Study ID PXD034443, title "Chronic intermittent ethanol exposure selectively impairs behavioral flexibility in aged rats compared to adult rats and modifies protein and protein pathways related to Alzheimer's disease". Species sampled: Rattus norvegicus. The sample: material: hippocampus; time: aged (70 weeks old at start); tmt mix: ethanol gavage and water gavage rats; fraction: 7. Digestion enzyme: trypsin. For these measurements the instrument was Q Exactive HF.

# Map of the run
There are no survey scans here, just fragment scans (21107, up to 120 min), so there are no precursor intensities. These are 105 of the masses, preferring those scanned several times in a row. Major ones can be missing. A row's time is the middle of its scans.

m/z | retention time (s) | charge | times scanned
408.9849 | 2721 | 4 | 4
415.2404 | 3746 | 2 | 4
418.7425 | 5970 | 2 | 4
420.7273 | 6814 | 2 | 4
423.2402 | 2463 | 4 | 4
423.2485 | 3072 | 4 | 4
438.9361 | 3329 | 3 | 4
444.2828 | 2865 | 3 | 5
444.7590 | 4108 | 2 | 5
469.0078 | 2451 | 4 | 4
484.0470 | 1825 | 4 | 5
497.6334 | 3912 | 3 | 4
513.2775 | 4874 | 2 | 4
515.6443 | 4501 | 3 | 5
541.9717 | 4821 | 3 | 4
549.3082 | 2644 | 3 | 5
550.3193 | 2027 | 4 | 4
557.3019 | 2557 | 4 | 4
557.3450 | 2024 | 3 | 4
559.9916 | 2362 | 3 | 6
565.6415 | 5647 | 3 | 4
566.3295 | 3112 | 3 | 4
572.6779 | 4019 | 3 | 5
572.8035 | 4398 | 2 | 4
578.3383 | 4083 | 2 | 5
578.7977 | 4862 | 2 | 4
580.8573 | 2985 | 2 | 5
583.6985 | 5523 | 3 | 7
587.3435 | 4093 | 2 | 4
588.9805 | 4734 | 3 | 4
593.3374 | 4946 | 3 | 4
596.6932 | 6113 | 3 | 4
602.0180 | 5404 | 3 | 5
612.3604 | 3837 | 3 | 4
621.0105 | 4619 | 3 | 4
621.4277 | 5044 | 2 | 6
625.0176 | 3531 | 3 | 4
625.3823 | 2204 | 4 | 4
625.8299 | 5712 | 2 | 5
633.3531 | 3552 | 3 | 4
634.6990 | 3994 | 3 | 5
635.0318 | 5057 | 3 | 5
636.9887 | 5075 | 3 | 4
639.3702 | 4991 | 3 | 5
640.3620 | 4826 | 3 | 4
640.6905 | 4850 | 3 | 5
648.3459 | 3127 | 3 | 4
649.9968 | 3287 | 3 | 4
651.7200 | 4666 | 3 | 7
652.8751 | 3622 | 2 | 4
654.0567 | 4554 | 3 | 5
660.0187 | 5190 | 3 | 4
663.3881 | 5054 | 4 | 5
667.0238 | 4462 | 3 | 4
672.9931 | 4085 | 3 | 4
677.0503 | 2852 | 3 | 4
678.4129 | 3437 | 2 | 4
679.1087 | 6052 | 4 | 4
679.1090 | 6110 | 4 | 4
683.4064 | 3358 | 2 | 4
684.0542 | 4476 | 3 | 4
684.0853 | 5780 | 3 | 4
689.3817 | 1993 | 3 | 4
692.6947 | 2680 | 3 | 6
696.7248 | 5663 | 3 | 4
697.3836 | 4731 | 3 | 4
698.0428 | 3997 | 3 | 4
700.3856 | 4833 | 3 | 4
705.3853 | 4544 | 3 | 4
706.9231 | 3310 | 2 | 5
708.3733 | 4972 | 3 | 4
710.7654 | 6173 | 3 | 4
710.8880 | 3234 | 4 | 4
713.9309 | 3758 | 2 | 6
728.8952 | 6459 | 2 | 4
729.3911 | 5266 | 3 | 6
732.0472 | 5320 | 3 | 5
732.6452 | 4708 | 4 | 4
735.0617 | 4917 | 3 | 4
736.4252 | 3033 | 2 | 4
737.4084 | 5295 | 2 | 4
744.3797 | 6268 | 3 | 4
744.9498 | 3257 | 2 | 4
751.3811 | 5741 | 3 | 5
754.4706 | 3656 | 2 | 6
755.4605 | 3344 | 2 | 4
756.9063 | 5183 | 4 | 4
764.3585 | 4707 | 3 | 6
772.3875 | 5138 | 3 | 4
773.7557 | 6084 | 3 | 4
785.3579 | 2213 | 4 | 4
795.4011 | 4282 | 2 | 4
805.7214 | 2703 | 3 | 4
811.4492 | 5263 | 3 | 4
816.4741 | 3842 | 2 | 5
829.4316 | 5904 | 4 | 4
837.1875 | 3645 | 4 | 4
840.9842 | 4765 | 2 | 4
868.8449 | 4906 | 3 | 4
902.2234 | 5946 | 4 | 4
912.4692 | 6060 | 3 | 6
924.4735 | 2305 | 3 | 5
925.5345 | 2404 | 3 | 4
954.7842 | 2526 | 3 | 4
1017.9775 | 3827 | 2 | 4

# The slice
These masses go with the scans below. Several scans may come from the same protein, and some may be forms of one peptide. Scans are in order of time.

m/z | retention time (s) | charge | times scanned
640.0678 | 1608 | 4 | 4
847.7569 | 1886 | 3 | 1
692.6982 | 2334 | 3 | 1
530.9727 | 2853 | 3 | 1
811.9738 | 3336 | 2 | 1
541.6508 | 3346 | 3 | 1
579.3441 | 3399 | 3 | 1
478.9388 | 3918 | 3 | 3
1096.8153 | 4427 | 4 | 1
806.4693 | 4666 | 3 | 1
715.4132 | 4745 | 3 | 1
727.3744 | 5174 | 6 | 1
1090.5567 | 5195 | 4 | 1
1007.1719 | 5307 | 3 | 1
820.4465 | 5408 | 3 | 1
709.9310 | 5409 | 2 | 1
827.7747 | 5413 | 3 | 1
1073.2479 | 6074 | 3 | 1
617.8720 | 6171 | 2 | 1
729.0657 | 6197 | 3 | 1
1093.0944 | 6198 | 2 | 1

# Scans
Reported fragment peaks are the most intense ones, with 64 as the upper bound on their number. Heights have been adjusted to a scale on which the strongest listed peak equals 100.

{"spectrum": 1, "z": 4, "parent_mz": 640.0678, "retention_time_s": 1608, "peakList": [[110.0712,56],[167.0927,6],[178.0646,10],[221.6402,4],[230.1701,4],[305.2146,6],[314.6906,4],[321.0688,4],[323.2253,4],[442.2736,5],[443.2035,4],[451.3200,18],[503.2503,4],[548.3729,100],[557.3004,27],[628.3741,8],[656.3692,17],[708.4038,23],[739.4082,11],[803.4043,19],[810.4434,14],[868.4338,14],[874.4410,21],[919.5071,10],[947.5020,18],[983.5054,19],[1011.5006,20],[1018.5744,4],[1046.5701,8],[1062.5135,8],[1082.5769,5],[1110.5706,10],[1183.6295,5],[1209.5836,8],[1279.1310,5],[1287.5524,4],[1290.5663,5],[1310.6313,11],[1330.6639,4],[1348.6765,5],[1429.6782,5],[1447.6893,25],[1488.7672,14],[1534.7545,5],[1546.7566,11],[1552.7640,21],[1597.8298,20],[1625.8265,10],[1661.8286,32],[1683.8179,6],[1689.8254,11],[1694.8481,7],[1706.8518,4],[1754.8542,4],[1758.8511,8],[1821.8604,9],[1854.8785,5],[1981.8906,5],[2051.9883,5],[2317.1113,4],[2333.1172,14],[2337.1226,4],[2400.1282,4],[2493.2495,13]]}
Ranked matches:
1) [TMTpro]-HDVM[Oxidation]AHVHTFGHC[Carbamidomethyl]C[Carbamidomethyl]PK[TMTpro]	99%
Protein: Adenylosuccinate lyase (Adsl, A6HSY1)
Matched peaks:
* 451.3200 = y1+
* 548.3729 = y2+
* 708.4038 = y3+
* 868.4338 = y4+
* 503.2503 = y5++
* 1062.5135 = y6+
* 1209.5836 = y7+
* 1310.6313 = y8+
* 1447.6893 = y9+
* 1546.7566 = y10+
* 1683.8179 = y11+
* 1754.8542 = y12+
* 442.2736 = b1+
* 221.6402 = b1++
* 557.3004 = b2+
* 656.3692 = b3+
* 803.4043 = b4+
* 874.4410 = b5+
* 1011.5006 = b6+
* 1110.5706 = b7+
* 1348.6765 = b9+
* 1552.7640 = b11+
* 1689.8254 = b12+
* 1429.6782 = y9-H2O+
* 2051.9883 = y15-CH4SO+
* 739.4082 = b4-CH4SO+
* 810.4434 = b5-CH4SO+
* 947.5020 = b6-CH4SO+
* 1046.5701 = b7-CH4SO+
* 1183.6295 = b8-CH4SO+
* 1330.6639 = b9-H2O+
* 1488.7672 = b11-CH4SO+
* 1534.7545 = b11-H2O+
* 1625.8265 = b12-CH4SO+
* 628.3741 = a3+
* 983.5054 = a6+
* 1082.5769 = a7+
* 1661.8286 = a12+
* 1279.1310 = p++
* 321.0688 = int(C[Carbamidomethyl]C[Carbamidomethyl])
* 443.2035 = int(HTFG)
* 110.0712 = Imm-H
* 305.2146 = whole tag

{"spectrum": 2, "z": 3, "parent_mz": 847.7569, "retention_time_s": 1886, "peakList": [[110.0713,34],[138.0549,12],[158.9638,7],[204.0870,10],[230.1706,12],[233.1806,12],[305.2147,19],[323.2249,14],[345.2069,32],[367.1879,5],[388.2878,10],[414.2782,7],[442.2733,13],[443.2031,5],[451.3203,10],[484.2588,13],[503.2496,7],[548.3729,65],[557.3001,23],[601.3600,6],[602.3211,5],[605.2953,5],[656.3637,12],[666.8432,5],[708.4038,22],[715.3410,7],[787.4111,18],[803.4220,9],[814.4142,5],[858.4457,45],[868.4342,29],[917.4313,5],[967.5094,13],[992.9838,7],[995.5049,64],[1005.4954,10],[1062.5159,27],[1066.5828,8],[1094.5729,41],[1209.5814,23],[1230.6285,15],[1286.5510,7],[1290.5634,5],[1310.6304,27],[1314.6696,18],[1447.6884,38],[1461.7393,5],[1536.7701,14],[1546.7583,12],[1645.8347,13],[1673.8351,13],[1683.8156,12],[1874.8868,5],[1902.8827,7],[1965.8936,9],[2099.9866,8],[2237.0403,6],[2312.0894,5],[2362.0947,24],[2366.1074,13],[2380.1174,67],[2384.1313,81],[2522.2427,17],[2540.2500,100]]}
Compared with scan 1, this peptide measures about 15.99 Da lighter. Recurring here: that scan's y4+, y5++, y6+, y7+, y8+, y9+, y10+ and y11+. Shifted by that mass: that scan's b4+ to 787.4111, b5+ to 858.4457, b6+ to 995.5049, b7+ to 1094.5729, b11+ to 1536.7701.
Ranked matches:
1) [TMTpro]-HDVMAHVHTFGHC[Carbamidomethyl]C[Carbamidomethyl]PK[TMTpro]	99%
Protein: Adenylosuccinate lyase (Adsl, A6HSY1)
Matched peaks:
* 451.3203 = y1+
* 548.3729 = y2+
* 708.4038 = y3+
* 868.4342 = y4+
* 1005.4954 = y5+
* 503.2496 = y5++
* 1062.5159 = y6+
* 1209.5814 = y7+
* 605.2953 = y7++
* 1310.6304 = y8+
* 1447.6884 = y9+
* 1546.7583 = y10+
* 1683.8156 = y11+
* 992.9838 = y14++
* 2099.9866 = y15+
* 442.2733 = b1+
* 557.3001 = b2+
* 656.3637 = b3+
* 787.4111 = b4+
* 858.4457 = b5+
* 995.5049 = b6+
* 1094.5729 = b7+
* 666.8432 = b9++
* 1536.7701 = b11+
* 1673.8351 = b12+
* 917.4313 = b13++
* 715.3410 = y9-H2O++
* 1314.6696 = b9-H2O+
* 1461.7393 = b10-H2O+
* 414.2782 = a1+
* 967.5094 = a6+
* 1066.5828 = a7+
* 1645.8347 = a12+
* 443.2031 = int(HTFG)
* 110.0713 = Imm-H
* 305.2147 = whole tag

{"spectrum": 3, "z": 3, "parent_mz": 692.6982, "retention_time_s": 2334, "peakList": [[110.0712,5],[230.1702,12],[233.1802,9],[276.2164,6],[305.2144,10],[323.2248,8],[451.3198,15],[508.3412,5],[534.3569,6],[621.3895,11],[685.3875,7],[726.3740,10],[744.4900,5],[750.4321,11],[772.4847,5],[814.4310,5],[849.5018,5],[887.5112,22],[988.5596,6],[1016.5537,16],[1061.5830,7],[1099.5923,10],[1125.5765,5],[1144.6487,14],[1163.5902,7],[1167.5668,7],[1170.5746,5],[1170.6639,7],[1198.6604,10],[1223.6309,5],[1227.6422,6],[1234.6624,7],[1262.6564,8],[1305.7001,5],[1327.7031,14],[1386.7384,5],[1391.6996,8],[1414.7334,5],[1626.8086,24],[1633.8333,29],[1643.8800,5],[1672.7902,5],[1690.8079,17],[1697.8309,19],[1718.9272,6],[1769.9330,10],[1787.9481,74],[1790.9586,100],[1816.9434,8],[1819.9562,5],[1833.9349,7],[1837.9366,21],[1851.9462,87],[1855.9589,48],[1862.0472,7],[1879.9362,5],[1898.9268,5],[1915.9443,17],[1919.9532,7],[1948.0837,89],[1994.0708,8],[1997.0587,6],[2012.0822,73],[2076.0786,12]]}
Ranked matches: unknown

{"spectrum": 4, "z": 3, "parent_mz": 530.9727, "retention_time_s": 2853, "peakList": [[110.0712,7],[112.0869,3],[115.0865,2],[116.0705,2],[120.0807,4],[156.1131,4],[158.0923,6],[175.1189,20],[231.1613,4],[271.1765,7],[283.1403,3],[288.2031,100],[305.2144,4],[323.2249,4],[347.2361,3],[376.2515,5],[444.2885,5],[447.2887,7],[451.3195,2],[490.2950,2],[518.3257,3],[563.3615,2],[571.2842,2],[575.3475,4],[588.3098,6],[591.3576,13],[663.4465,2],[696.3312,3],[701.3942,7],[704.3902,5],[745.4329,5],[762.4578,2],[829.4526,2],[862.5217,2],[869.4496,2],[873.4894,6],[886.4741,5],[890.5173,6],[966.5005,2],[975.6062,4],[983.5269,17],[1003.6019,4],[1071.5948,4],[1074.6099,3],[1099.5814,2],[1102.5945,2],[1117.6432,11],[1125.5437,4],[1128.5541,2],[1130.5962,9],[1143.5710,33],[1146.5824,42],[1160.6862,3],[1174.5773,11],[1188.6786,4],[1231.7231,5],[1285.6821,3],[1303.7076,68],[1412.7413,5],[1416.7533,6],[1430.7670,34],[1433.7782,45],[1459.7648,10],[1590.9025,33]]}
Ranked matches:
1) [TMTpro]-RFPGQLNADLR	99%
Protein: Tubulin beta-2A chain (Tubb2a, P85108) (or a close relative)
Matched peaks:
* 175.1189 = y1+
* 288.2031 = y2+
* 588.3098 = y5+
* 701.3942 = y6+
* 829.4526 = y7+
* 886.4741 = y8+
* 983.5269 = y9+
* 1130.5962 = y10+
* 231.1613 = b1++
* 762.4578 = b4+
* 890.5173 = b5+
* 1003.6019 = b6+
* 1117.6432 = b7+
* 1188.6786 = b8+
* 1303.7076 = b9+
* 158.0923 = y1-NH3+
* 271.1765 = y2-NH3+
* 571.2842 = y5-NH3+
* 869.4496 = y8-NH3+
* 966.5005 = y9-NH3+
* 591.3576 = b2-NH3+
* 745.4329 = b4-NH3+
* 873.4894 = b5-NH3+
* 862.5217 = a5+
* 975.6062 = a6+
* 1160.6862 = a8+
* 1590.9025 = p+
* 283.1403 = int(PGQ)
* 112.0869 = Imm-R-NH3
* 120.0807 = Imm-F
* 305.2144 = whole tag

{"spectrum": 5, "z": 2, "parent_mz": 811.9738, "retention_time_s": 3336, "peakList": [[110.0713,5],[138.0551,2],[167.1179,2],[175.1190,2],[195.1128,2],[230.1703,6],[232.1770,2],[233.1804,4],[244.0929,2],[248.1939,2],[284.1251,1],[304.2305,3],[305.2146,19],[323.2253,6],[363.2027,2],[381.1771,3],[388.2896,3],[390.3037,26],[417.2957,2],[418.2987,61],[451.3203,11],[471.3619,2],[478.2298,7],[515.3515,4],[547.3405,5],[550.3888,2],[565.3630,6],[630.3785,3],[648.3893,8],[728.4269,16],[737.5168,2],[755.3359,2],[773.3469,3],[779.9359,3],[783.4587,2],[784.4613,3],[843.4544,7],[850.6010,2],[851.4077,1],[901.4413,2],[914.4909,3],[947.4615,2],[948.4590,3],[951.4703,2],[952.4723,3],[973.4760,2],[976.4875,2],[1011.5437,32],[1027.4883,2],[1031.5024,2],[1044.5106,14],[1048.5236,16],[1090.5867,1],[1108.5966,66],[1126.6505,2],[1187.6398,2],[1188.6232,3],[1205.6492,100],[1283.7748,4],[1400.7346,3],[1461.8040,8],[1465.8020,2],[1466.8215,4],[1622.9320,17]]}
Ranked matches:
1) [TMTpro]-LPPPADYNK[TMTpro]	99%
Protein: FMR1 autosomal homolog 2 (Fxr2, A0A8J8YNR6)
Matched peaks:
* 451.3203 = y1+
* 565.3630 = y2+
* 728.4269 = y3+
* 843.4544 = y4+
* 914.4909 = y5+
* 1011.5437 = y6+
* 1108.5966 = y7+
* 1205.6492 = y8+
* 418.2987 = b1+
* 515.3515 = b2+
* 1090.5867 = y7-H2O+
* 1187.6398 = y8-H2O+
* 1188.6232 = y8-NH3+
* 390.3037 = a1+
* 1622.9320 = p+
* 167.1179 = int(PP-CO)
* 195.1128 = int(PP)
* 284.1251 = int(PAD)
* 363.2027 = int(PPPA)
* 381.1771 = int(PPAD)
* 478.2298 = int(PPPAD)
* 305.2146 = whole tag

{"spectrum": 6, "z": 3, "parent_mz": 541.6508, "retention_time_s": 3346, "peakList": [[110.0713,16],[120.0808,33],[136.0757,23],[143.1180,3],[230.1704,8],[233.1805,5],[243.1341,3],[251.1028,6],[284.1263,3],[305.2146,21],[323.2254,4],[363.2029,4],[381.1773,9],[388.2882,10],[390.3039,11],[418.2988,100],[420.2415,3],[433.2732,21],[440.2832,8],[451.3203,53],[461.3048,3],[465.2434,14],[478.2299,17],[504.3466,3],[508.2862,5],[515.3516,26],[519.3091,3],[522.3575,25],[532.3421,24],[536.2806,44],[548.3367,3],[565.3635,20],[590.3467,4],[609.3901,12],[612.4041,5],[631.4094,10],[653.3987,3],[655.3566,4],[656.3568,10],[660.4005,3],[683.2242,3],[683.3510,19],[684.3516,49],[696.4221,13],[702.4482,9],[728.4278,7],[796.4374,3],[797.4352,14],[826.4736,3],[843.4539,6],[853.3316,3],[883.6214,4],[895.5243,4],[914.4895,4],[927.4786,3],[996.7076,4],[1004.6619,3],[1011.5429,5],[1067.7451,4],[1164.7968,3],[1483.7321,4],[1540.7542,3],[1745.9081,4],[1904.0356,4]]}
Same neutral mass as scan 5, at another charge and at about the same time. Shared peaks include that scan's b1+, b2+, y1+, y2+, y3+, y4+, y5+ and y6+.
Ranked matches:
1) [TMTpro]-LPPPADYNK[TMTpro]	99%
Protein: FMR1 autosomal homolog 2 (Fxr2, A0A8J8YNR6)
Matched peaks:
* 451.3203 = y1+
* 565.3635 = y2+
* 728.4278 = y3+
* 843.4539 = y4+
* 914.4895 = y5+
* 1011.5429 = y6+
* 418.2988 = b1+
* 515.3516 = b2+
* 612.4041 = b3+
* 895.5243 = b6+
* 548.3367 = y2-NH3+
* 390.3039 = a1+
* 284.1263 = int(PAD)
* 363.2029 = int(PPPA)
* 381.1773 = int(PPAD)
* 478.2299 = int(PPPAD)
* 136.0757 = Imm-Y
* 305.2146 = whole tag

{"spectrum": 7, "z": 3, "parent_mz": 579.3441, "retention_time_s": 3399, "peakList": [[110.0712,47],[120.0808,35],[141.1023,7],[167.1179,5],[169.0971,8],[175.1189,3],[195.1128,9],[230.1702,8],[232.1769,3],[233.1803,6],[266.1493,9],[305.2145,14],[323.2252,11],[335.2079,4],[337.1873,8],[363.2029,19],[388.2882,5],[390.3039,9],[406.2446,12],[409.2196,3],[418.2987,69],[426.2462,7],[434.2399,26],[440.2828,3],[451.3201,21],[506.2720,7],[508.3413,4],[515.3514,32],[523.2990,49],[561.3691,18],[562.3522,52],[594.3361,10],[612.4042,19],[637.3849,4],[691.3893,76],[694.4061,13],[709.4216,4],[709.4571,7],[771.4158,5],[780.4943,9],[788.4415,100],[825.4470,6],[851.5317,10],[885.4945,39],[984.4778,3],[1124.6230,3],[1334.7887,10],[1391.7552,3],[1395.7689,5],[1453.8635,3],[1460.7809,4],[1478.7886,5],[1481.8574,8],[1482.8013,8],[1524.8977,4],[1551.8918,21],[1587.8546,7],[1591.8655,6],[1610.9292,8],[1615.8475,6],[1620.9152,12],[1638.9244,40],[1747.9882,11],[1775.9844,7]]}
Ranked matches:
1) [TMTpro]-LPPPAAPPPAPPPGR	99%
Protein: FMR1 autosomal homolog 2 (Fxr2, A0A8J8YNR6)
Matched peaks:
* 175.1189 = y1+
* 426.2462 = y4+
* 523.2990 = y5+
* 594.3361 = y6+
* 691.3893 = y7+
* 788.4415 = y8+
* 885.4945 = y9+
* 1124.6230 = y12+
* 418.2987 = b1+
* 515.3514 = b2+
* 612.4042 = b3+
* 709.4571 = b4+
* 780.4943 = b5+
* 851.5317 = b6+
* 409.2196 = y4-NH3+
* 506.2720 = y5-NH3+
* 771.4158 = y8-NH3+
* 390.3039 = a1+
* 141.1023 = int(PA-CO)
* 167.1179 = int(PP-CO)
* 169.0971 = int(PA)
* 195.1128 = int(PP)
* 266.1493 = int(PPA)
* 337.1873 = int(PPAA)
* 363.2029 = int(PPPA)
* 434.2399 = int(PPPAA)
* 305.2145 = whole tag

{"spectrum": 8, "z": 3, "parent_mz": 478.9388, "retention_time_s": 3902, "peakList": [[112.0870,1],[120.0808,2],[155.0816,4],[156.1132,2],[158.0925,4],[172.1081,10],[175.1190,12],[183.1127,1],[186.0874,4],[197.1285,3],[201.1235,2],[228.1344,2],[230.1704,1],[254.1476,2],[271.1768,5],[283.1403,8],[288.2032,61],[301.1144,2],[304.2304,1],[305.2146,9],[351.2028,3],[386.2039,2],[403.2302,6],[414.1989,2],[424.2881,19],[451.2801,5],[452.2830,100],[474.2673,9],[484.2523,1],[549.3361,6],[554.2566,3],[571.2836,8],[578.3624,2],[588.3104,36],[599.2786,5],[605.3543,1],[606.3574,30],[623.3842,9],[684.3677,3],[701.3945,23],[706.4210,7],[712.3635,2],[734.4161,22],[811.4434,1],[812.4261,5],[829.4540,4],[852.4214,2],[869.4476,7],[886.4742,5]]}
Relative to scan 4, the neutral mass is about 156.10 Da lighter. The peaks in common include that scan's y1+, y2+, y5+, y6+, y7+ and y8+. Moved by the same mass: scan 4's b4+ to 606.3574 (b3+ here), b5+ to 734.4161 (b4+ here).
Ranked matches:
1) [TMTpro]-FPGQLNADLR	99%
Protein: Tubulin beta-2A chain (Tubb2a, P85108) (or a close relative)
Matched peaks:
* 175.1190 = y1+
* 288.2032 = y2+
* 403.2302 = y3+
* 474.2673 = y4+
* 588.3104 = y5+
* 701.3945 = y6+
* 351.2028 = y6++
* 829.4540 = y7+
* 886.4742 = y8+
* 452.2830 = b1+
* 549.3361 = b2+
* 606.3574 = b3+
* 734.4161 = b4+
* 158.0925 = y1-NH3+
* 271.1768 = y2-NH3+
* 386.2039 = y3-NH3+
* 571.2836 = y5-NH3+
* 684.3677 = y6-NH3+
* 811.4434 = y7-H2O+
* 812.4261 = y7-NH3+
* 869.4476 = y8-NH3+
* 424.2881 = a1+
* 578.3624 = a3+
* 706.4210 = a4+
* 155.0816 = int(PG)
* 186.0874 = int(GQ)
* 228.1344 = int(LN)
* 283.1403 = int(PGQ)
* 301.1144 = int(NAD)
* 414.1989 = int(LNAD)
* 112.0870 = Imm-R-NH3
* 120.0808 = Imm-F
* 305.2146 = whole tag

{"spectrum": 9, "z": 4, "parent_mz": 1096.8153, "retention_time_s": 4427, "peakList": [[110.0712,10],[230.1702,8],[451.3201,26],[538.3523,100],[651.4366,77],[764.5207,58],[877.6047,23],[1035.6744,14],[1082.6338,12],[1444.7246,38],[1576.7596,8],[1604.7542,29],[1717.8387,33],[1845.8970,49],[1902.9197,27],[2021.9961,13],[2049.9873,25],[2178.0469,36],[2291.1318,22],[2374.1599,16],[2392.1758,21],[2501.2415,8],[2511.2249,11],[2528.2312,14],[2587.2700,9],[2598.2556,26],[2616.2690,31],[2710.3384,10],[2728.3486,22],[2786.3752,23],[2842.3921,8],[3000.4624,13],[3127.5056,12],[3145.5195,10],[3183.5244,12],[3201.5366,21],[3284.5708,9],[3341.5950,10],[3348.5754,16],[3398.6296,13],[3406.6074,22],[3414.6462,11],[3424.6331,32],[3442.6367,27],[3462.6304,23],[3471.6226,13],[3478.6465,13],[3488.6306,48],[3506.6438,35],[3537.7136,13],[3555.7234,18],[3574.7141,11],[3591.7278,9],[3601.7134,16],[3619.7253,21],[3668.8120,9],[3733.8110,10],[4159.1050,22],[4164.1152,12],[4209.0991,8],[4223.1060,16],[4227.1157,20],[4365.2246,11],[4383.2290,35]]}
Ranked matches:
1) [TMTpro]-K[TMTpro]ESESC[Carbamidomethyl]DC[Carbamidomethyl]LQGFQLTHSLGGGTGSGM[Oxidation]GTLLISK[TMTpro]	99%
Protein: Tubulin beta-2A chain (Tubb2a, P85108) (or a close relative)
Matched peaks:
* 451.3201 = y1+
* 538.3523 = y2+
* 651.4366 = y3+
* 764.5207 = y4+
* 877.6047 = y5+
* 1035.6744 = y7+
* 1082.6338 = b4+
* 1444.7246 = b7+
* 1604.7542 = b8+
* 1717.8387 = b9+
* 1845.8970 = b10+
* 1902.9197 = b11+
* 2049.9873 = b12+
* 2178.0469 = b13+
* 2291.1318 = b14+
* 2392.1758 = b15+
* 2616.2690 = b17+
* 2786.3752 = b19+
* 3145.5195 = b24+
* 3406.6074 = b27+
* 3733.8110 = b30+
* 3414.6462 = y30-NH3+
* 2374.1599 = b15-H2O+
* 2511.2249 = b16-H2O+
* 2598.2556 = b17-H2O+
* 3127.5056 = b24-H2O+
* 1576.7596 = a8+
* 2021.9961 = a12+
* 110.0712 = Imm-H

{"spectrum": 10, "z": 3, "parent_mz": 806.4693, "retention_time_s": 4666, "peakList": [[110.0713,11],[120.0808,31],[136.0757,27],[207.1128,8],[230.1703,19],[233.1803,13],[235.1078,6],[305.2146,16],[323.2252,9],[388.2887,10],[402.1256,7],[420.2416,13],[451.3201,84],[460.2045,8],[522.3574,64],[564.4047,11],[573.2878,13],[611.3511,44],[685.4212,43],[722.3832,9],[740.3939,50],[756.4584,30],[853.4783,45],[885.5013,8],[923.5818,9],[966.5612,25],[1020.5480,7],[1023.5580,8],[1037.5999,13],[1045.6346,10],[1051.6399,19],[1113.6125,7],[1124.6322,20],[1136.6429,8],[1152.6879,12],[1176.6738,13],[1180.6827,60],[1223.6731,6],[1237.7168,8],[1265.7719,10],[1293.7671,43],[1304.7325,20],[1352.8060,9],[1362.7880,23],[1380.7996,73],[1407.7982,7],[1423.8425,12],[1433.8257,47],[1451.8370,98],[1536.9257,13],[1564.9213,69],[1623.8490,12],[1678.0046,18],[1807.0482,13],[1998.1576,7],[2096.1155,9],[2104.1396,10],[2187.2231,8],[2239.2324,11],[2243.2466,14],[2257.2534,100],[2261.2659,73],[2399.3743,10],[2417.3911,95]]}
Ranked matches:
1) [TMTpro]-DK[TMTpro]AQELSALLEC[Carbamidomethyl]K[TMTpro]	99%
Protein: Haloacid dehalogenase like hydrolase domain containing 5 (Hdhd5, D3ZQB6)
Matched peaks:
* 451.3201 = y1+
* 611.3511 = y2+
* 740.3939 = y3+
* 853.4783 = y4+
* 966.5612 = y5+
* 1037.5999 = y6+
* 1124.6322 = y7+
* 1237.7168 = y8+
* 1998.1576 = y12+
* 420.2416 = b1+
* 923.5818 = b3+
* 1051.6399 = b4+
* 1180.6827 = b5+
* 1293.7671 = b6+
* 1380.7996 = b7+
* 1451.8370 = b8+
* 1564.9213 = b9+
* 1678.0046 = b10+
* 1807.0482 = b11+
* 722.3832 = y3-H2O+
* 1362.7880 = b7-H2O+
* 1433.8257 = b8-H2O+
* 1152.6879 = a5+
* 1265.7719 = a6+
* 1352.8060 = a7+
* 1423.8425 = a8+
* 1536.9257 = a9+
* 2417.3911 = p+
* 305.2146 = whole tag

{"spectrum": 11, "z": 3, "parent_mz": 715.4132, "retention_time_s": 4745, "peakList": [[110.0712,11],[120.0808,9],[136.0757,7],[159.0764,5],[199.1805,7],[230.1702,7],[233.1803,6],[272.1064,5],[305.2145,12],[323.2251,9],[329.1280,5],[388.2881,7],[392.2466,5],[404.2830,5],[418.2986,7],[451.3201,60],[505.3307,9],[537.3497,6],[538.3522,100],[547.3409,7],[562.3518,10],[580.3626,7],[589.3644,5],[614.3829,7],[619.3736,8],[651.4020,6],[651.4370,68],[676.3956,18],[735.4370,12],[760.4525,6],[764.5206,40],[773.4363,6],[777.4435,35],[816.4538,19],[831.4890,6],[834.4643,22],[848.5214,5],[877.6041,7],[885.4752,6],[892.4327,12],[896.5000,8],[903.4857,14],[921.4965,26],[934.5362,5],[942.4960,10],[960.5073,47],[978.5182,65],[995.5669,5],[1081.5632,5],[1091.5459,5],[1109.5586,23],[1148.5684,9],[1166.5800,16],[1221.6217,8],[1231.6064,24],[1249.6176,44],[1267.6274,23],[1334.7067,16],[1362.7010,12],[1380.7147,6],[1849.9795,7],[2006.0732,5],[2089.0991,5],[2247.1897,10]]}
Compared with scan 9, this peptide measures about 2240.01 Da lighter. Shared peaks include scan 9's y1+, y2+, y3+, y4+ and y5+. Shifted by that mass: scan 9's b27+ to 1166.5800 (b11+ here).
Ranked matches:
1) [TMTpro]-SLGGGTGSGMGTLLISK[TMTpro]	99%
Protein: Tubulin beta-2A chain (Tubb2a, P85108) (or a close relative)
Matched peaks:
* 451.3201 = y1+
* 538.3522 = y2+
* 651.4370 = y3+
* 764.5206 = y4+
* 877.6041 = y5+
* 392.2466 = b1+
* 505.3307 = b2+
* 562.3518 = b3+
* 619.3736 = b4+
* 676.3956 = b5+
* 777.4435 = b6+
* 834.4643 = b7+
* 921.4965 = b8+
* 978.5182 = b9+
* 1109.5586 = b10+
* 1166.5800 = b11+
* 1267.6274 = b12+
* 1380.7147 = b13+
* 816.4538 = b7-H2O+
* 903.4857 = b8-H2O+
* 960.5073 = b9-H2O+
* 1091.5459 = b10-H2O+
* 1148.5684 = b11-H2O+
* 1249.6176 = b12-H2O+
* 1362.7010 = b13-H2O+
* 1081.5632 = a10+
* 159.0764 = int(GT)
* 305.2145 = whole tag

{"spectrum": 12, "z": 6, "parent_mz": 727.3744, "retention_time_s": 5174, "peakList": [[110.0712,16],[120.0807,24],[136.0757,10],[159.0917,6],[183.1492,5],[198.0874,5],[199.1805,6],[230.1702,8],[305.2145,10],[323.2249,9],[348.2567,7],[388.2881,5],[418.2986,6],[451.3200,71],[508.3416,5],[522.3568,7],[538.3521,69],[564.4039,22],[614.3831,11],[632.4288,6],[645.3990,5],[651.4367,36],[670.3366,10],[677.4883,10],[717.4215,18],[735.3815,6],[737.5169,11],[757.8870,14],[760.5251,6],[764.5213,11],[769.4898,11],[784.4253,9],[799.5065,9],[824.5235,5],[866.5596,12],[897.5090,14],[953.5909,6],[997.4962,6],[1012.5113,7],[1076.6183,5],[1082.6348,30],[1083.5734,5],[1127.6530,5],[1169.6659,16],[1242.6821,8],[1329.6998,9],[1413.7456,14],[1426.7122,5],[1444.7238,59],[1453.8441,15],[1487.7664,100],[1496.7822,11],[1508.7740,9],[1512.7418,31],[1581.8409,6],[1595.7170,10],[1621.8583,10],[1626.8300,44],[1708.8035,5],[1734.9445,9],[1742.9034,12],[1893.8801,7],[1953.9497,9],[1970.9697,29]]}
Ranked matches:
1) [TMTpro]-K[TMTpro]ESESC[Carbamidomethyl]DC[Trioxidation]LQGFQLTHSLGGGTGSGMGTLLISK[TMTpro]	40%
Protein: Tubulin beta-2A chain (Tubb2a, P85108) (or a close relative), if the peptide is right
Matched peaks:
* 451.3200 = y1+
* 538.3521 = y2+
* 651.4367 = y3+
* 764.5213 = y4+
* 737.5169 = b1+
* 866.5596 = b2+
* 953.5909 = b3+
* 1082.6348 = b4+
* 1169.6659 = b5+
* 1329.6998 = b6+
* 1444.7238 = b7+
* 1595.7170 = b8+
* 1708.8035 = b9+
* 1893.8801 = b11+
* 1426.7122 = b7-H2O+
* 110.0712 = Imm-H
* 120.0807 = Imm-F
* 305.2145 = whole tag

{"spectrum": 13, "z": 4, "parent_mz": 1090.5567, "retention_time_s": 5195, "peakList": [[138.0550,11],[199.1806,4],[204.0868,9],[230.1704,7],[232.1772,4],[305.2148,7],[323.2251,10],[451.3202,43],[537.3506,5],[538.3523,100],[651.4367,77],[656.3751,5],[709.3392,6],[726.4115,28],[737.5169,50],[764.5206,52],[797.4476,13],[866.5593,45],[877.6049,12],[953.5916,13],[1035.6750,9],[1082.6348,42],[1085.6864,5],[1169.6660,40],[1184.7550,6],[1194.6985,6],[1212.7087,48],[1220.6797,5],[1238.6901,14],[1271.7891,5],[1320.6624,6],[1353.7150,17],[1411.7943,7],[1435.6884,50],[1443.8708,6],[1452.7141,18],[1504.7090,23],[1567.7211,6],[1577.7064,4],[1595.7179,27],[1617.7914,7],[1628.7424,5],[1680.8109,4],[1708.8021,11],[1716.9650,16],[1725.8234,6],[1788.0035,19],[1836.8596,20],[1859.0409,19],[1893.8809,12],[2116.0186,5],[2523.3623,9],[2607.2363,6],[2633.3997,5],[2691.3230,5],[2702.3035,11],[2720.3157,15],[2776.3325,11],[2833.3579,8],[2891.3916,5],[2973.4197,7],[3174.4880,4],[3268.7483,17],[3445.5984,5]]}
Relative to scan 9, this peptide measures about 25.03 Da lighter. Shared peaks include scan 9's b4+, y1+, y2+, y3+, y4+, y5+ and y7+.
Ranked matches:
1) [TMTpro]-K[TMTpro]ESESC[Trioxidation]DC[Carbamidomethyl]LQGFQLTHSLGGGTGSGMGTLLISK[TMTpro]	90%
Protein: Tubulin beta-2A chain (Tubb2a, P85108) (or a close relative)
Matched peaks:
* 451.3202 = y1+
* 538.3523 = y2+
* 651.4367 = y3+
* 764.5206 = y4+
* 877.6049 = y5+
* 1035.6750 = y7+
* 2523.3623 = y23+
* 737.5169 = b1+
* 866.5593 = b2+
* 953.5916 = b3+
* 1082.6348 = b4+
* 1169.6660 = b5+
* 1320.6624 = b6+
* 1435.6884 = b7+
* 1595.7179 = b8+
* 1708.8021 = b9+
* 1836.8596 = b10+
* 1893.8809 = b11+
* 2607.2363 = b17+
* 2720.3157 = b18+
* 2891.3916 = b21+
* 726.4115 = y12-NH3++
* 2633.3997 = y24-H2O+
* 709.3392 = b7-H2O++
* 1577.7064 = b8-H2O+
* 2702.3035 = b18-H2O+
* 1567.7211 = a8+
* 1680.8109 = a9+
* 305.2148 = whole tag

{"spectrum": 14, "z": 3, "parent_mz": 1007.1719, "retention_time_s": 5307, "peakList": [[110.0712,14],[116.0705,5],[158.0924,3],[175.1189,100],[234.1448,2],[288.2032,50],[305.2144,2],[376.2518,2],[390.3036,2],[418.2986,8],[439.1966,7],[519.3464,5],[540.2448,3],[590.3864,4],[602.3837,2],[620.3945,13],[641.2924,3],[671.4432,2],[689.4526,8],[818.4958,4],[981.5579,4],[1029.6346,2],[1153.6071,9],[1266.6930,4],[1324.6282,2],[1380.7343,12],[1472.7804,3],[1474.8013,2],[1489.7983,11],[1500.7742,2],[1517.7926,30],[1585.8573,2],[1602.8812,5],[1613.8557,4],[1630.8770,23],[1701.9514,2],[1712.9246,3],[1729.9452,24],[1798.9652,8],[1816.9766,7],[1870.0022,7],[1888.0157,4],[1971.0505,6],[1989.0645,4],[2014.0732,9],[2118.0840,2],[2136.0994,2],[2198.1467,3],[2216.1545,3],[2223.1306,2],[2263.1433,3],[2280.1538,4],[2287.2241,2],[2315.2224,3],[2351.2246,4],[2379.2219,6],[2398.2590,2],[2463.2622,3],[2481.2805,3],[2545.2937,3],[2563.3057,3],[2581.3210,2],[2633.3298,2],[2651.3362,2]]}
Ranked matches:
1) [TMTpro]-LTTPTYGDLNHLVSATM[Oxidation]SGVTTC[Trioxidation]LR	90%
Protein: Tubulin beta-2A chain (Tubb2a, P85108) (or a close relative)
Matched peaks:
* 175.1189 = y1+
* 288.2032 = y2+
* 439.1966 = y3+
* 540.2448 = y4+
* 641.2924 = y5+
* 418.2986 = b1+
* 519.3464 = b2+
* 620.3945 = b3+
* 818.4958 = b5+
* 981.5579 = b6+
* 1153.6071 = b8+
* 1266.6930 = b9+
* 1380.7343 = b10+
* 1517.7926 = b11+
* 1630.8770 = b12+
* 1729.9452 = b13+
* 1816.9766 = b14+
* 1888.0157 = b15+
* 1989.0645 = b16+
* 2136.0994 = b17+
* 2223.1306 = b18+
* 2280.1538 = b19+
* 2379.2219 = b20+
* 2581.3210 = b22+
* 158.0924 = y1-NH3+
* 602.3837 = b3-H2O+
* 1500.7742 = b11-NH3+
* 1613.8557 = b12-NH3+
* 1712.9246 = b13-NH3+
* 1798.9652 = b14-H2O+
* 1870.0022 = b15-H2O+
* 1971.0505 = b16-H2O+
* 2118.0840 = b17-H2O+
* 2216.1545 = b19-CH4SO+
* 2263.1433 = b19-NH3+
* 2315.2224 = b20-CH4SO+
* 2463.2622 = b21-NH3+
* 2563.3057 = b22-H2O+
* 390.3036 = a1+
* 1489.7983 = a11+
* 1602.8812 = a12+
* 1701.9514 = a13+
* 2351.2246 = a20+
* 110.0712 = Imm-H
* 305.2144 = whole tag

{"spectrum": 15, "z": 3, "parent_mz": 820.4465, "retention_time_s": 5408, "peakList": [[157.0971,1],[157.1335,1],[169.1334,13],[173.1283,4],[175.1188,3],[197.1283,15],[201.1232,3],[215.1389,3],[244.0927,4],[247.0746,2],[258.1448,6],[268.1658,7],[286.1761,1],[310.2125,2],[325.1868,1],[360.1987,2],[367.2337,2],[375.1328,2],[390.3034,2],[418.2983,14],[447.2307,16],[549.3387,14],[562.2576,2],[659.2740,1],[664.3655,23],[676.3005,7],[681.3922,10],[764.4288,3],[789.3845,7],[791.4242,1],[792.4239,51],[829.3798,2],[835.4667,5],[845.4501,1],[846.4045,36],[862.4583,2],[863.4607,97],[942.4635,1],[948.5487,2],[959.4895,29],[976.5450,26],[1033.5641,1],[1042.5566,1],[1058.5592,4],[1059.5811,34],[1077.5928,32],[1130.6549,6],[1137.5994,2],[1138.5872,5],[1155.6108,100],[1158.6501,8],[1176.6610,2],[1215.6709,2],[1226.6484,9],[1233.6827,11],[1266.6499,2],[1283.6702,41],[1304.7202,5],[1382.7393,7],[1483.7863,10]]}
Ranked matches:
1) [TMTpro]-IMDQAITVGAPVIGLNDSGGAR	99%
Protein: Propionyl-CoA carboxylase beta chain, mitochondrial (Pccb, A6I2G1)
Matched peaks:
* 175.1188 = y1+
* 360.1987 = y4+
* 447.2307 = y5+
* 562.2576 = y6+
* 676.3005 = y7+
* 789.3845 = y8+
* 846.4045 = y9+
* 959.4895 = y10+
* 1058.5592 = y11+
* 1155.6108 = y12+
* 1226.6484 = y13+
* 1283.6702 = y14+
* 1382.7393 = y15+
* 1483.7863 = y16+
* 418.2983 = b1+
* 549.3387 = b2+
* 664.3655 = b3+
* 792.4239 = b4+
* 863.4607 = b5+
* 976.5450 = b6+
* 1077.5928 = b7+
* 1176.6610 = b8+
* 1233.6827 = b9+
* 1304.7202 = b10+
* 659.2740 = y7-NH3+
* 829.3798 = y9-NH3+
* 942.4635 = y10-NH3+
* 1137.5994 = y12-H2O+
* 1138.5872 = y12-NH3+
* 1266.6499 = y14-NH3+
* 845.4501 = b5-H2O+
* 1059.5811 = b7-H2O+
* 1158.6501 = b8-H2O+
* 1215.6709 = b9-H2O+
* 390.3034 = a1+
* 764.4288 = a4+
* 835.4667 = a5+
* 948.5487 = a6+
* 157.0971 = int(VG)
* 169.1334 = int(PV-CO)
* 173.1283 = int(TV-CO)
* 197.1283 = int(PV)
* 201.1232 = int(TV)
* 215.1389 = int(IT)
* 244.0927 = int(DQ)
* 247.0746 = int(MD)
* 258.1448 = int(TVG)
* 268.1658 = int(APV)
* 286.1761 = int(AIT)
* 310.2125 = int(PVI)
* 325.1868 = int(VGAP)
* 367.2337 = int(PVIG)
* 375.1328 = int(MDQ)

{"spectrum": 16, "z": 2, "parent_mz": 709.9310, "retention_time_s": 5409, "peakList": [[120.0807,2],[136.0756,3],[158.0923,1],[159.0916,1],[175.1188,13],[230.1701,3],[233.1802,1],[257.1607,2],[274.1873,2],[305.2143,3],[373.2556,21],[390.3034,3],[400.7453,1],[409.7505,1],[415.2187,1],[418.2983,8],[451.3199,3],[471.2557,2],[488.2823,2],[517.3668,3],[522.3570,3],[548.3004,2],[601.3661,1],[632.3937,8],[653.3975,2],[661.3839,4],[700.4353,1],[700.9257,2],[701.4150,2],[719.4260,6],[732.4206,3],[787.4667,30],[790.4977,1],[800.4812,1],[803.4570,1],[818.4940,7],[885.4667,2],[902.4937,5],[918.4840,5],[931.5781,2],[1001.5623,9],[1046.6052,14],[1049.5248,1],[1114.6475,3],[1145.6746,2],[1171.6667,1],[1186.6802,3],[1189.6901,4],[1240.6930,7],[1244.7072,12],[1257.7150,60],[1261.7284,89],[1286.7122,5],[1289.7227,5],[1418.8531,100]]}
Ranked matches:
1) [TMTpro]-LVDSVLDVVR	99%
Protein: Tubulin beta-2A chain (Tubb2a, P85108) (or a close relative)
Matched peaks:
* 175.1188 = y1+
* 274.1873 = y2+
* 373.2556 = y3+
* 488.2823 = y4+
* 601.3661 = y5+
* 700.4353 = y6+
* 787.4667 = y7+
* 902.4937 = y8+
* 1001.5623 = y9+
* 418.2983 = b1+
* 517.3668 = b2+
* 632.3937 = b3+
* 719.4260 = b4+
* 818.4940 = b5+
* 931.5781 = b6+
* 1046.6052 = b7+
* 1145.6746 = b8+
* 158.0923 = y1-NH3+
* 257.1607 = y2-NH3+
* 471.2557 = y4-NH3+
* 885.4667 = y8-NH3+
* 800.4812 = b5-H2O+
* 390.3034 = a1+
* 790.4977 = a5+
* 700.9257 = p-H2O++
* 701.4150 = p-NH3++
* 1418.8531 = p+
* 415.2187 = int(DSVL)
* 305.2143 = whole tag

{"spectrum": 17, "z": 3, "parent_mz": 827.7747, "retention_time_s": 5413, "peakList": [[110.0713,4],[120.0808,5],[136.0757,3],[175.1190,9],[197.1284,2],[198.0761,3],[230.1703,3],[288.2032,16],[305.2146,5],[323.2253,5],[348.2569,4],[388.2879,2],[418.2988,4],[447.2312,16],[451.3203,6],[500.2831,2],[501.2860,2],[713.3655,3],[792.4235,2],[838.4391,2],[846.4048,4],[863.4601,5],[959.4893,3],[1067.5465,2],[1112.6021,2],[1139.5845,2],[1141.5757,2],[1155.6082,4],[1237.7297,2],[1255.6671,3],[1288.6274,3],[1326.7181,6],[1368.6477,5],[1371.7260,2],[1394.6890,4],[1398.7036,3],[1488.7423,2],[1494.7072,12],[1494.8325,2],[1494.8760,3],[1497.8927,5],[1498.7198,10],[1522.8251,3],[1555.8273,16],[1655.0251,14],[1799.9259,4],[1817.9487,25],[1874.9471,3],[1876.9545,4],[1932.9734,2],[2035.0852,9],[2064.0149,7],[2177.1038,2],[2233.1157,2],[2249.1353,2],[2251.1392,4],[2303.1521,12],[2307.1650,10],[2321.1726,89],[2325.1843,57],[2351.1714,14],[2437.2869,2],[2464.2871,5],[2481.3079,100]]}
Ranked matches: unknown

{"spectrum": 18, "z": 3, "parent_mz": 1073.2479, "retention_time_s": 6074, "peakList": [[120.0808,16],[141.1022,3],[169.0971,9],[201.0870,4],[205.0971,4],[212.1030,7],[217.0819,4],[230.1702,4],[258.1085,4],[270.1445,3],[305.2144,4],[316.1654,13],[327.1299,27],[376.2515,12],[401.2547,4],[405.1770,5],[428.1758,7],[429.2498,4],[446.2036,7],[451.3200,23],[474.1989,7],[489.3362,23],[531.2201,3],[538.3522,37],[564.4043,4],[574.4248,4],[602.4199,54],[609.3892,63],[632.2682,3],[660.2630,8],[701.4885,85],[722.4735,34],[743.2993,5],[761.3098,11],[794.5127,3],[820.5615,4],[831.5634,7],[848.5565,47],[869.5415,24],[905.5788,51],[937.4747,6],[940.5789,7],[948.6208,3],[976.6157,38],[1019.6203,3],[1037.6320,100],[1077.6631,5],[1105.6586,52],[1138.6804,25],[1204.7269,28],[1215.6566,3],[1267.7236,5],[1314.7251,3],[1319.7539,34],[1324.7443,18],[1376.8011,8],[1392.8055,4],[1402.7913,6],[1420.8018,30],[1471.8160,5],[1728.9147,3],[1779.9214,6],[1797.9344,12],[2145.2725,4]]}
Ranked matches:
1) [TMTpro]-ALIVFGAEVDTPNDFGETPAFIASK[TMTpro]	99%
Protein: Isoform Short of 85/88 kDa calcium-independent phospholipase A2 (Pla2g6, P97570-2) (or a close relative)
Matched peaks:
* 451.3200 = y1+
* 538.3522 = y2+
* 609.3892 = y3+
* 722.4735 = y4+
* 869.5415 = y5+
* 940.5789 = y6+
* 1037.6320 = y7+
* 1138.6804 = y8+
* 1267.7236 = y9+
* 1324.7443 = y10+
* 1471.8160 = y11+
* 1797.9344 = y14+
* 376.2515 = b1+
* 489.3362 = b2+
* 602.4199 = b3+
* 701.4885 = b4+
* 848.5565 = b5+
* 905.5788 = b6+
* 976.6157 = b7+
* 1105.6586 = b8+
* 1204.7269 = b9+
* 1319.7539 = b10+
* 1420.8018 = b11+
* 1019.6203 = y7-H2O+
* 1779.9214 = y14-H2O+
* 1402.7913 = b11-H2O+
* 1728.9147 = b14-H2O+
* 574.4248 = a3+
* 820.5615 = a5+
* 948.6208 = a7+
* 1077.6631 = a8+
* 1392.8055 = a11+
* 141.1022 = int(PA-CO)
* 169.0971 = int(PA)
* 201.0870 = int(AE)
* 205.0971 = int(FG)
* 212.1030 = int(PN)
* 217.0819 = int(DT)
* 258.1085 = int(GAE)
* 270.1445 = int(TPA)
* 316.1654 = int(PAF)
* 327.1299 = int(PND)
* 405.1770 = int(FGAE)
* 428.1758 = int(DTPN)
* 429.2498 = int(PAFI)
* 474.1989 = int(PNDF)
* 531.2201 = int(PNDFG)
* 660.2630 = int(PNDFGE)
* 120.0808 = Imm-F
* 305.2144 = whole tag

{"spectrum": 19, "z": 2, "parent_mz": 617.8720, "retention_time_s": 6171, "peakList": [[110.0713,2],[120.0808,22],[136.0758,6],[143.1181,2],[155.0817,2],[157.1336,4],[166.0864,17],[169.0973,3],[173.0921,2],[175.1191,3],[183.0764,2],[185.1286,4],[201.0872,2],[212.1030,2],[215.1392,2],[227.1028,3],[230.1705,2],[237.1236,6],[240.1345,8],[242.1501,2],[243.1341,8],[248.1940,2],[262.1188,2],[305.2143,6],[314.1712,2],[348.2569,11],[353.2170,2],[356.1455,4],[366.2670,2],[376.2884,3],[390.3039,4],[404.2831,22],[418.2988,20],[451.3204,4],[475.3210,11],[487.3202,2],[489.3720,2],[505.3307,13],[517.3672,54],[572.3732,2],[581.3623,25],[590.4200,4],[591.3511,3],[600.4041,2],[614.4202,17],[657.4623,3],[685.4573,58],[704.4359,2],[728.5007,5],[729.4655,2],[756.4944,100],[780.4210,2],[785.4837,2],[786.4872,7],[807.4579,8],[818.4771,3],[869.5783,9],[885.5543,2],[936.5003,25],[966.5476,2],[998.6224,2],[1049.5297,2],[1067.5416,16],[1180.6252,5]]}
Ranked matches:
1) [TMTpro]-VIPAALEAF	99%
Protein: Haloacid dehalogenase like hydrolase domain containing 5 (Hdhd5, D3ZQB6)
Matched peaks:
* 166.0864 = y1+
* 237.1236 = y2+
* 404.2831 = b1+
* 517.3672 = b2+
* 614.4202 = b3+
* 685.4573 = b4+
* 756.4944 = b5+
* 869.5783 = b6+
* 998.6224 = b7+
* 376.2884 = a1+
* 489.3720 = a2+
* 657.4623 = a4+
* 728.5007 = a5+
* 157.1336 = int(AL-CO)
* 169.0973 = int(PA)
* 173.0921 = int(EA-CO)
* 183.0764 = int(EA-H2O)
* 185.1286 = int(AL)
* 201.0872 = int(EA)
* 215.1392 = int(LE-CO)
* 240.1345 = int(PAA)
* 243.1341 = int(LE)
* 314.1712 = int(ALE)
* 353.2170 = int(IPAA)
* 120.0808 = Imm-F
* 305.2143 = whole tag

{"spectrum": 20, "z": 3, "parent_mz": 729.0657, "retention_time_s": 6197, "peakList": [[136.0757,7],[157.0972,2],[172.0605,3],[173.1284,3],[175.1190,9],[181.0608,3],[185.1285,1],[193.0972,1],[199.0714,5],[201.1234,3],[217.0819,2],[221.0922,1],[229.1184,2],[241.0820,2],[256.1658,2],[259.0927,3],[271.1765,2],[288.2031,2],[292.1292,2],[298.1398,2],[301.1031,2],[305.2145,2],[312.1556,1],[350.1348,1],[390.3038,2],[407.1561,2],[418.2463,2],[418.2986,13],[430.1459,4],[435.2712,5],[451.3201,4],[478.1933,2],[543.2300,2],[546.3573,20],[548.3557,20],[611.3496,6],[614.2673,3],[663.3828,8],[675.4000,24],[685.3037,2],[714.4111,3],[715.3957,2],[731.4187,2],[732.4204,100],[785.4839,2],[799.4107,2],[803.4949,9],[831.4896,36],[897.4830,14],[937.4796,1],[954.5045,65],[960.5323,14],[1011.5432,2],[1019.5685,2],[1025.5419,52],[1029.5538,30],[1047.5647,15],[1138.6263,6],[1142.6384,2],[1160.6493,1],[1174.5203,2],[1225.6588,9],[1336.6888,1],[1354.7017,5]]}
Ranked matches:
1) [TMTpro]-IQEGVESLAGYADIFLR	99%
Protein: Propionyl-CoA carboxylase beta chain, mitochondrial (Pccb, A6I2G1)
Matched peaks:
* 175.1190 = y1+
* 288.2031 = y2+
* 435.2712 = y3+
* 548.3557 = y4+
* 663.3828 = y5+
* 897.4830 = y7+
* 954.5045 = y8+
* 1025.5419 = y9+
* 1138.6263 = y10+
* 1225.6588 = y11+
* 1354.7017 = y12+
* 418.2986 = b1+
* 546.3573 = b2+
* 675.4000 = b3+
* 732.4204 = b4+
* 831.4896 = b5+
* 960.5323 = b6+
* 1047.5647 = b7+
* 1160.6493 = b8+
* 271.1765 = y2-NH3+
* 418.2463 = y3-NH3+
* 937.4796 = y8-NH3+
* 1336.6888 = y12-H2O+
* 714.4111 = b4-H2O+
* 715.3957 = b4-NH3+
* 1029.5538 = b7-H2O+
* 1142.6384 = b8-H2O+
* 390.3038 = a1+
* 803.4949 = a5+
* 1019.5685 = a7+
* 157.0972 = int(GV)
* 173.1284 = int(SL-CO)
* 185.1285 = int(LA)
* 193.0972 = int(GY-CO)
* 199.0714 = int(ES-H2O)
* 201.1234 = int(SL)
* 217.0819 = int(ES)
* 221.0922 = int(GY)
* 229.1184 = int(VE)
* 292.1292 = int(AGY)
* 350.1348 = int(YAD)
* 407.1561 = int(GYAD)
* 136.0757 = Imm-Y
* 305.2145 = whole tag

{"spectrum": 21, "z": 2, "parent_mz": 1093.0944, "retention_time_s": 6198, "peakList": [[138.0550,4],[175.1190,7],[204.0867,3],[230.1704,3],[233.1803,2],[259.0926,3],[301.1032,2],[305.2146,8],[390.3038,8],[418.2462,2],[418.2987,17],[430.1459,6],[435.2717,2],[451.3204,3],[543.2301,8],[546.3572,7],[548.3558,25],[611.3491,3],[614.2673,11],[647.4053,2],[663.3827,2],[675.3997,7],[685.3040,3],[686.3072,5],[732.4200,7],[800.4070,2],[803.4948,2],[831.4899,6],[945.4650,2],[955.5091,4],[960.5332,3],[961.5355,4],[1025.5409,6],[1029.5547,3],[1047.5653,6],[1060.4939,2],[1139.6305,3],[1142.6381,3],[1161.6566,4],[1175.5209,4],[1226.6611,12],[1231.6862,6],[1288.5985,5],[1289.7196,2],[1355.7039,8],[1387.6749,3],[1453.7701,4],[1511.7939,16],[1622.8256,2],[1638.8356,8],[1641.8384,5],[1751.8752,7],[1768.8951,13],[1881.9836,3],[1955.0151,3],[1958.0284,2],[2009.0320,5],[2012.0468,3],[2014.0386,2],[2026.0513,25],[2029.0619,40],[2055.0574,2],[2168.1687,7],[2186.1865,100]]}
The same neutral mass as scan 20, at another charge and at about the same time. Recurring here: scan 20's b5+, b6+, b7+, y1+, y3+, y4+, y5+ and y9+.
Ranked matches:
1) [TMTpro]-IQEGVESLAGYADIFLR	99%
Protein: Propionyl-CoA carboxylase beta chain, mitochondrial (Pccb, A6I2G1)
Matched peaks:
* 175.1190 = y1+
* 435.2717 = y3+
* 548.3558 = y4+
* 663.3827 = y5+
* 1025.5409 = y9+
* 1453.7701 = y13+
* 418.2987 = b1+
* 546.3572 = b2+
* 675.3997 = b3+
* 732.4200 = b4+
* 831.4899 = b5+
* 960.5332 = b6+
* 1047.5653 = b7+
* 1231.6862 = b9+
* 418.2462 = y3-NH3+
* 1029.5547 = b7-H2O+
* 1142.6381 = b8-H2O+
* 390.3038 = a1+
* 647.4053 = a3+
* 803.4948 = a5+
* 305.2146 = whole tag

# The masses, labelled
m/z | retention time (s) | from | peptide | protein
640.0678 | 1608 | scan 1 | [TMTpro]-HDVM[Oxidation]AHVHTFGHC[Carbamidomethyl]C[Carbamidomethyl]PK[TMTpro] | Adsl
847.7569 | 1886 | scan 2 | [TMTpro]-HDVMAHVHTFGHC[Carbamidomethyl]C[Carbamidomethyl]PK[TMTpro] | Adsl
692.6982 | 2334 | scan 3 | unlabelled | -
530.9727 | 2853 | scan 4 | [TMTpro]-RFPGQLNADLR | Tubb2a (or a close relative)
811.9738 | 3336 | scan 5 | [TMTpro]-LPPPADYNK[TMTpro] | Fxr2
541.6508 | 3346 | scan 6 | [TMTpro]-LPPPADYNK[TMTpro] | Fxr2
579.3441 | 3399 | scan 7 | [TMTpro]-LPPPAAPPPAPPPGR | Fxr2
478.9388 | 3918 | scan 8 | [TMTpro]-FPGQLNADLR | Tubb2a (or a close relative)
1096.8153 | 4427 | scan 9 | [TMTpro]-K[TMTpro]ESESC[Carbamidomethyl]DC[Carbamidomethyl]LQGFQLTHSLGGGTGSGM[Oxidation]GTLLISK[TMTpro] | Tubb2a (or a close relative)
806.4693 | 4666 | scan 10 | [TMTpro]-DK[TMTpro]AQELSALLEC[Carbamidomethyl]K[TMTpro] | Hdhd5
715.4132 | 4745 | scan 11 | [TMTpro]-SLGGGTGSGMGTLLISK[TMTpro] | Tubb2a (or a close relative)
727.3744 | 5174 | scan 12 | [TMTpro]-K[TMTpro]ESESC[Carbamidomethyl]DC[Trioxidation]LQGFQLTHSLGGGTGSGMGTLLISK[TMTpro] (only a guess) | Tubb2a (or a close relative), if the peptide is right
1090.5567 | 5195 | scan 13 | [TMTpro]-K[TMTpro]ESESC[Trioxidation]DC[Carbamidomethyl]LQGFQLTHSLGGGTGSGMGTLLISK[TMTpro] | Tubb2a (or a close relative)
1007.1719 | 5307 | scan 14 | [TMTpro]-LTTPTYGDLNHLVSATM[Oxidation]SGVTTC[Trioxidation]LR | Tubb2a (or a close relative)
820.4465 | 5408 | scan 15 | [TMTpro]-IMDQAITVGAPVIGLNDSGGAR | Pccb
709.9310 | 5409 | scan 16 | [TMTpro]-LVDSVLDVVR | Tubb2a (or a close relative)
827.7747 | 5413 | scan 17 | unlabelled | -
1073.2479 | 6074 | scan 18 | [TMTpro]-ALIVFGAEVDTPNDFGETPAFIASK[TMTpro] | Pla2g6 (or a close relative)
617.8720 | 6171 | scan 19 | [TMTpro]-VIPAALEAF | Hdhd5
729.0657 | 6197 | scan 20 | [TMTpro]-IQEGVESLAGYADIFLR | Pccb
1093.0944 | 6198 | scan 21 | [TMTpro]-IQEGVESLAGYADIFLR | Pccb

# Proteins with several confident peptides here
- Scans 4, 8, 9, 11, 13, 14 and 16: 6 peptides of Tubulin beta-2A chain (Tubb2a, P85108). These scans cover residues 112-154 and 217-251 of its 445 residues. Each could also come from a close relative. Scan 12 may belong here too.
- Scans 5, 6 and 7: 2 peptides of FMR1 autosomal homolog 2 (Fxr2, A0A8J8YNR6). These scans cover residues 34-48 and 133-141 of its 749 residues.
- Scans 10 and 19: 2 peptides of Haloacid dehalogenase like hydrolase domain containing 5 (Hdhd5, D3ZQB6). These scans cover residues 105-113 and 140-152 of its 422 residues.
- Scans 15, 20 and 21: 2 peptides of Propionyl-CoA carboxylase beta chain, mitochondrial (Pccb, A6I2G1). These scans cover residues 146-184 of its 541 residues.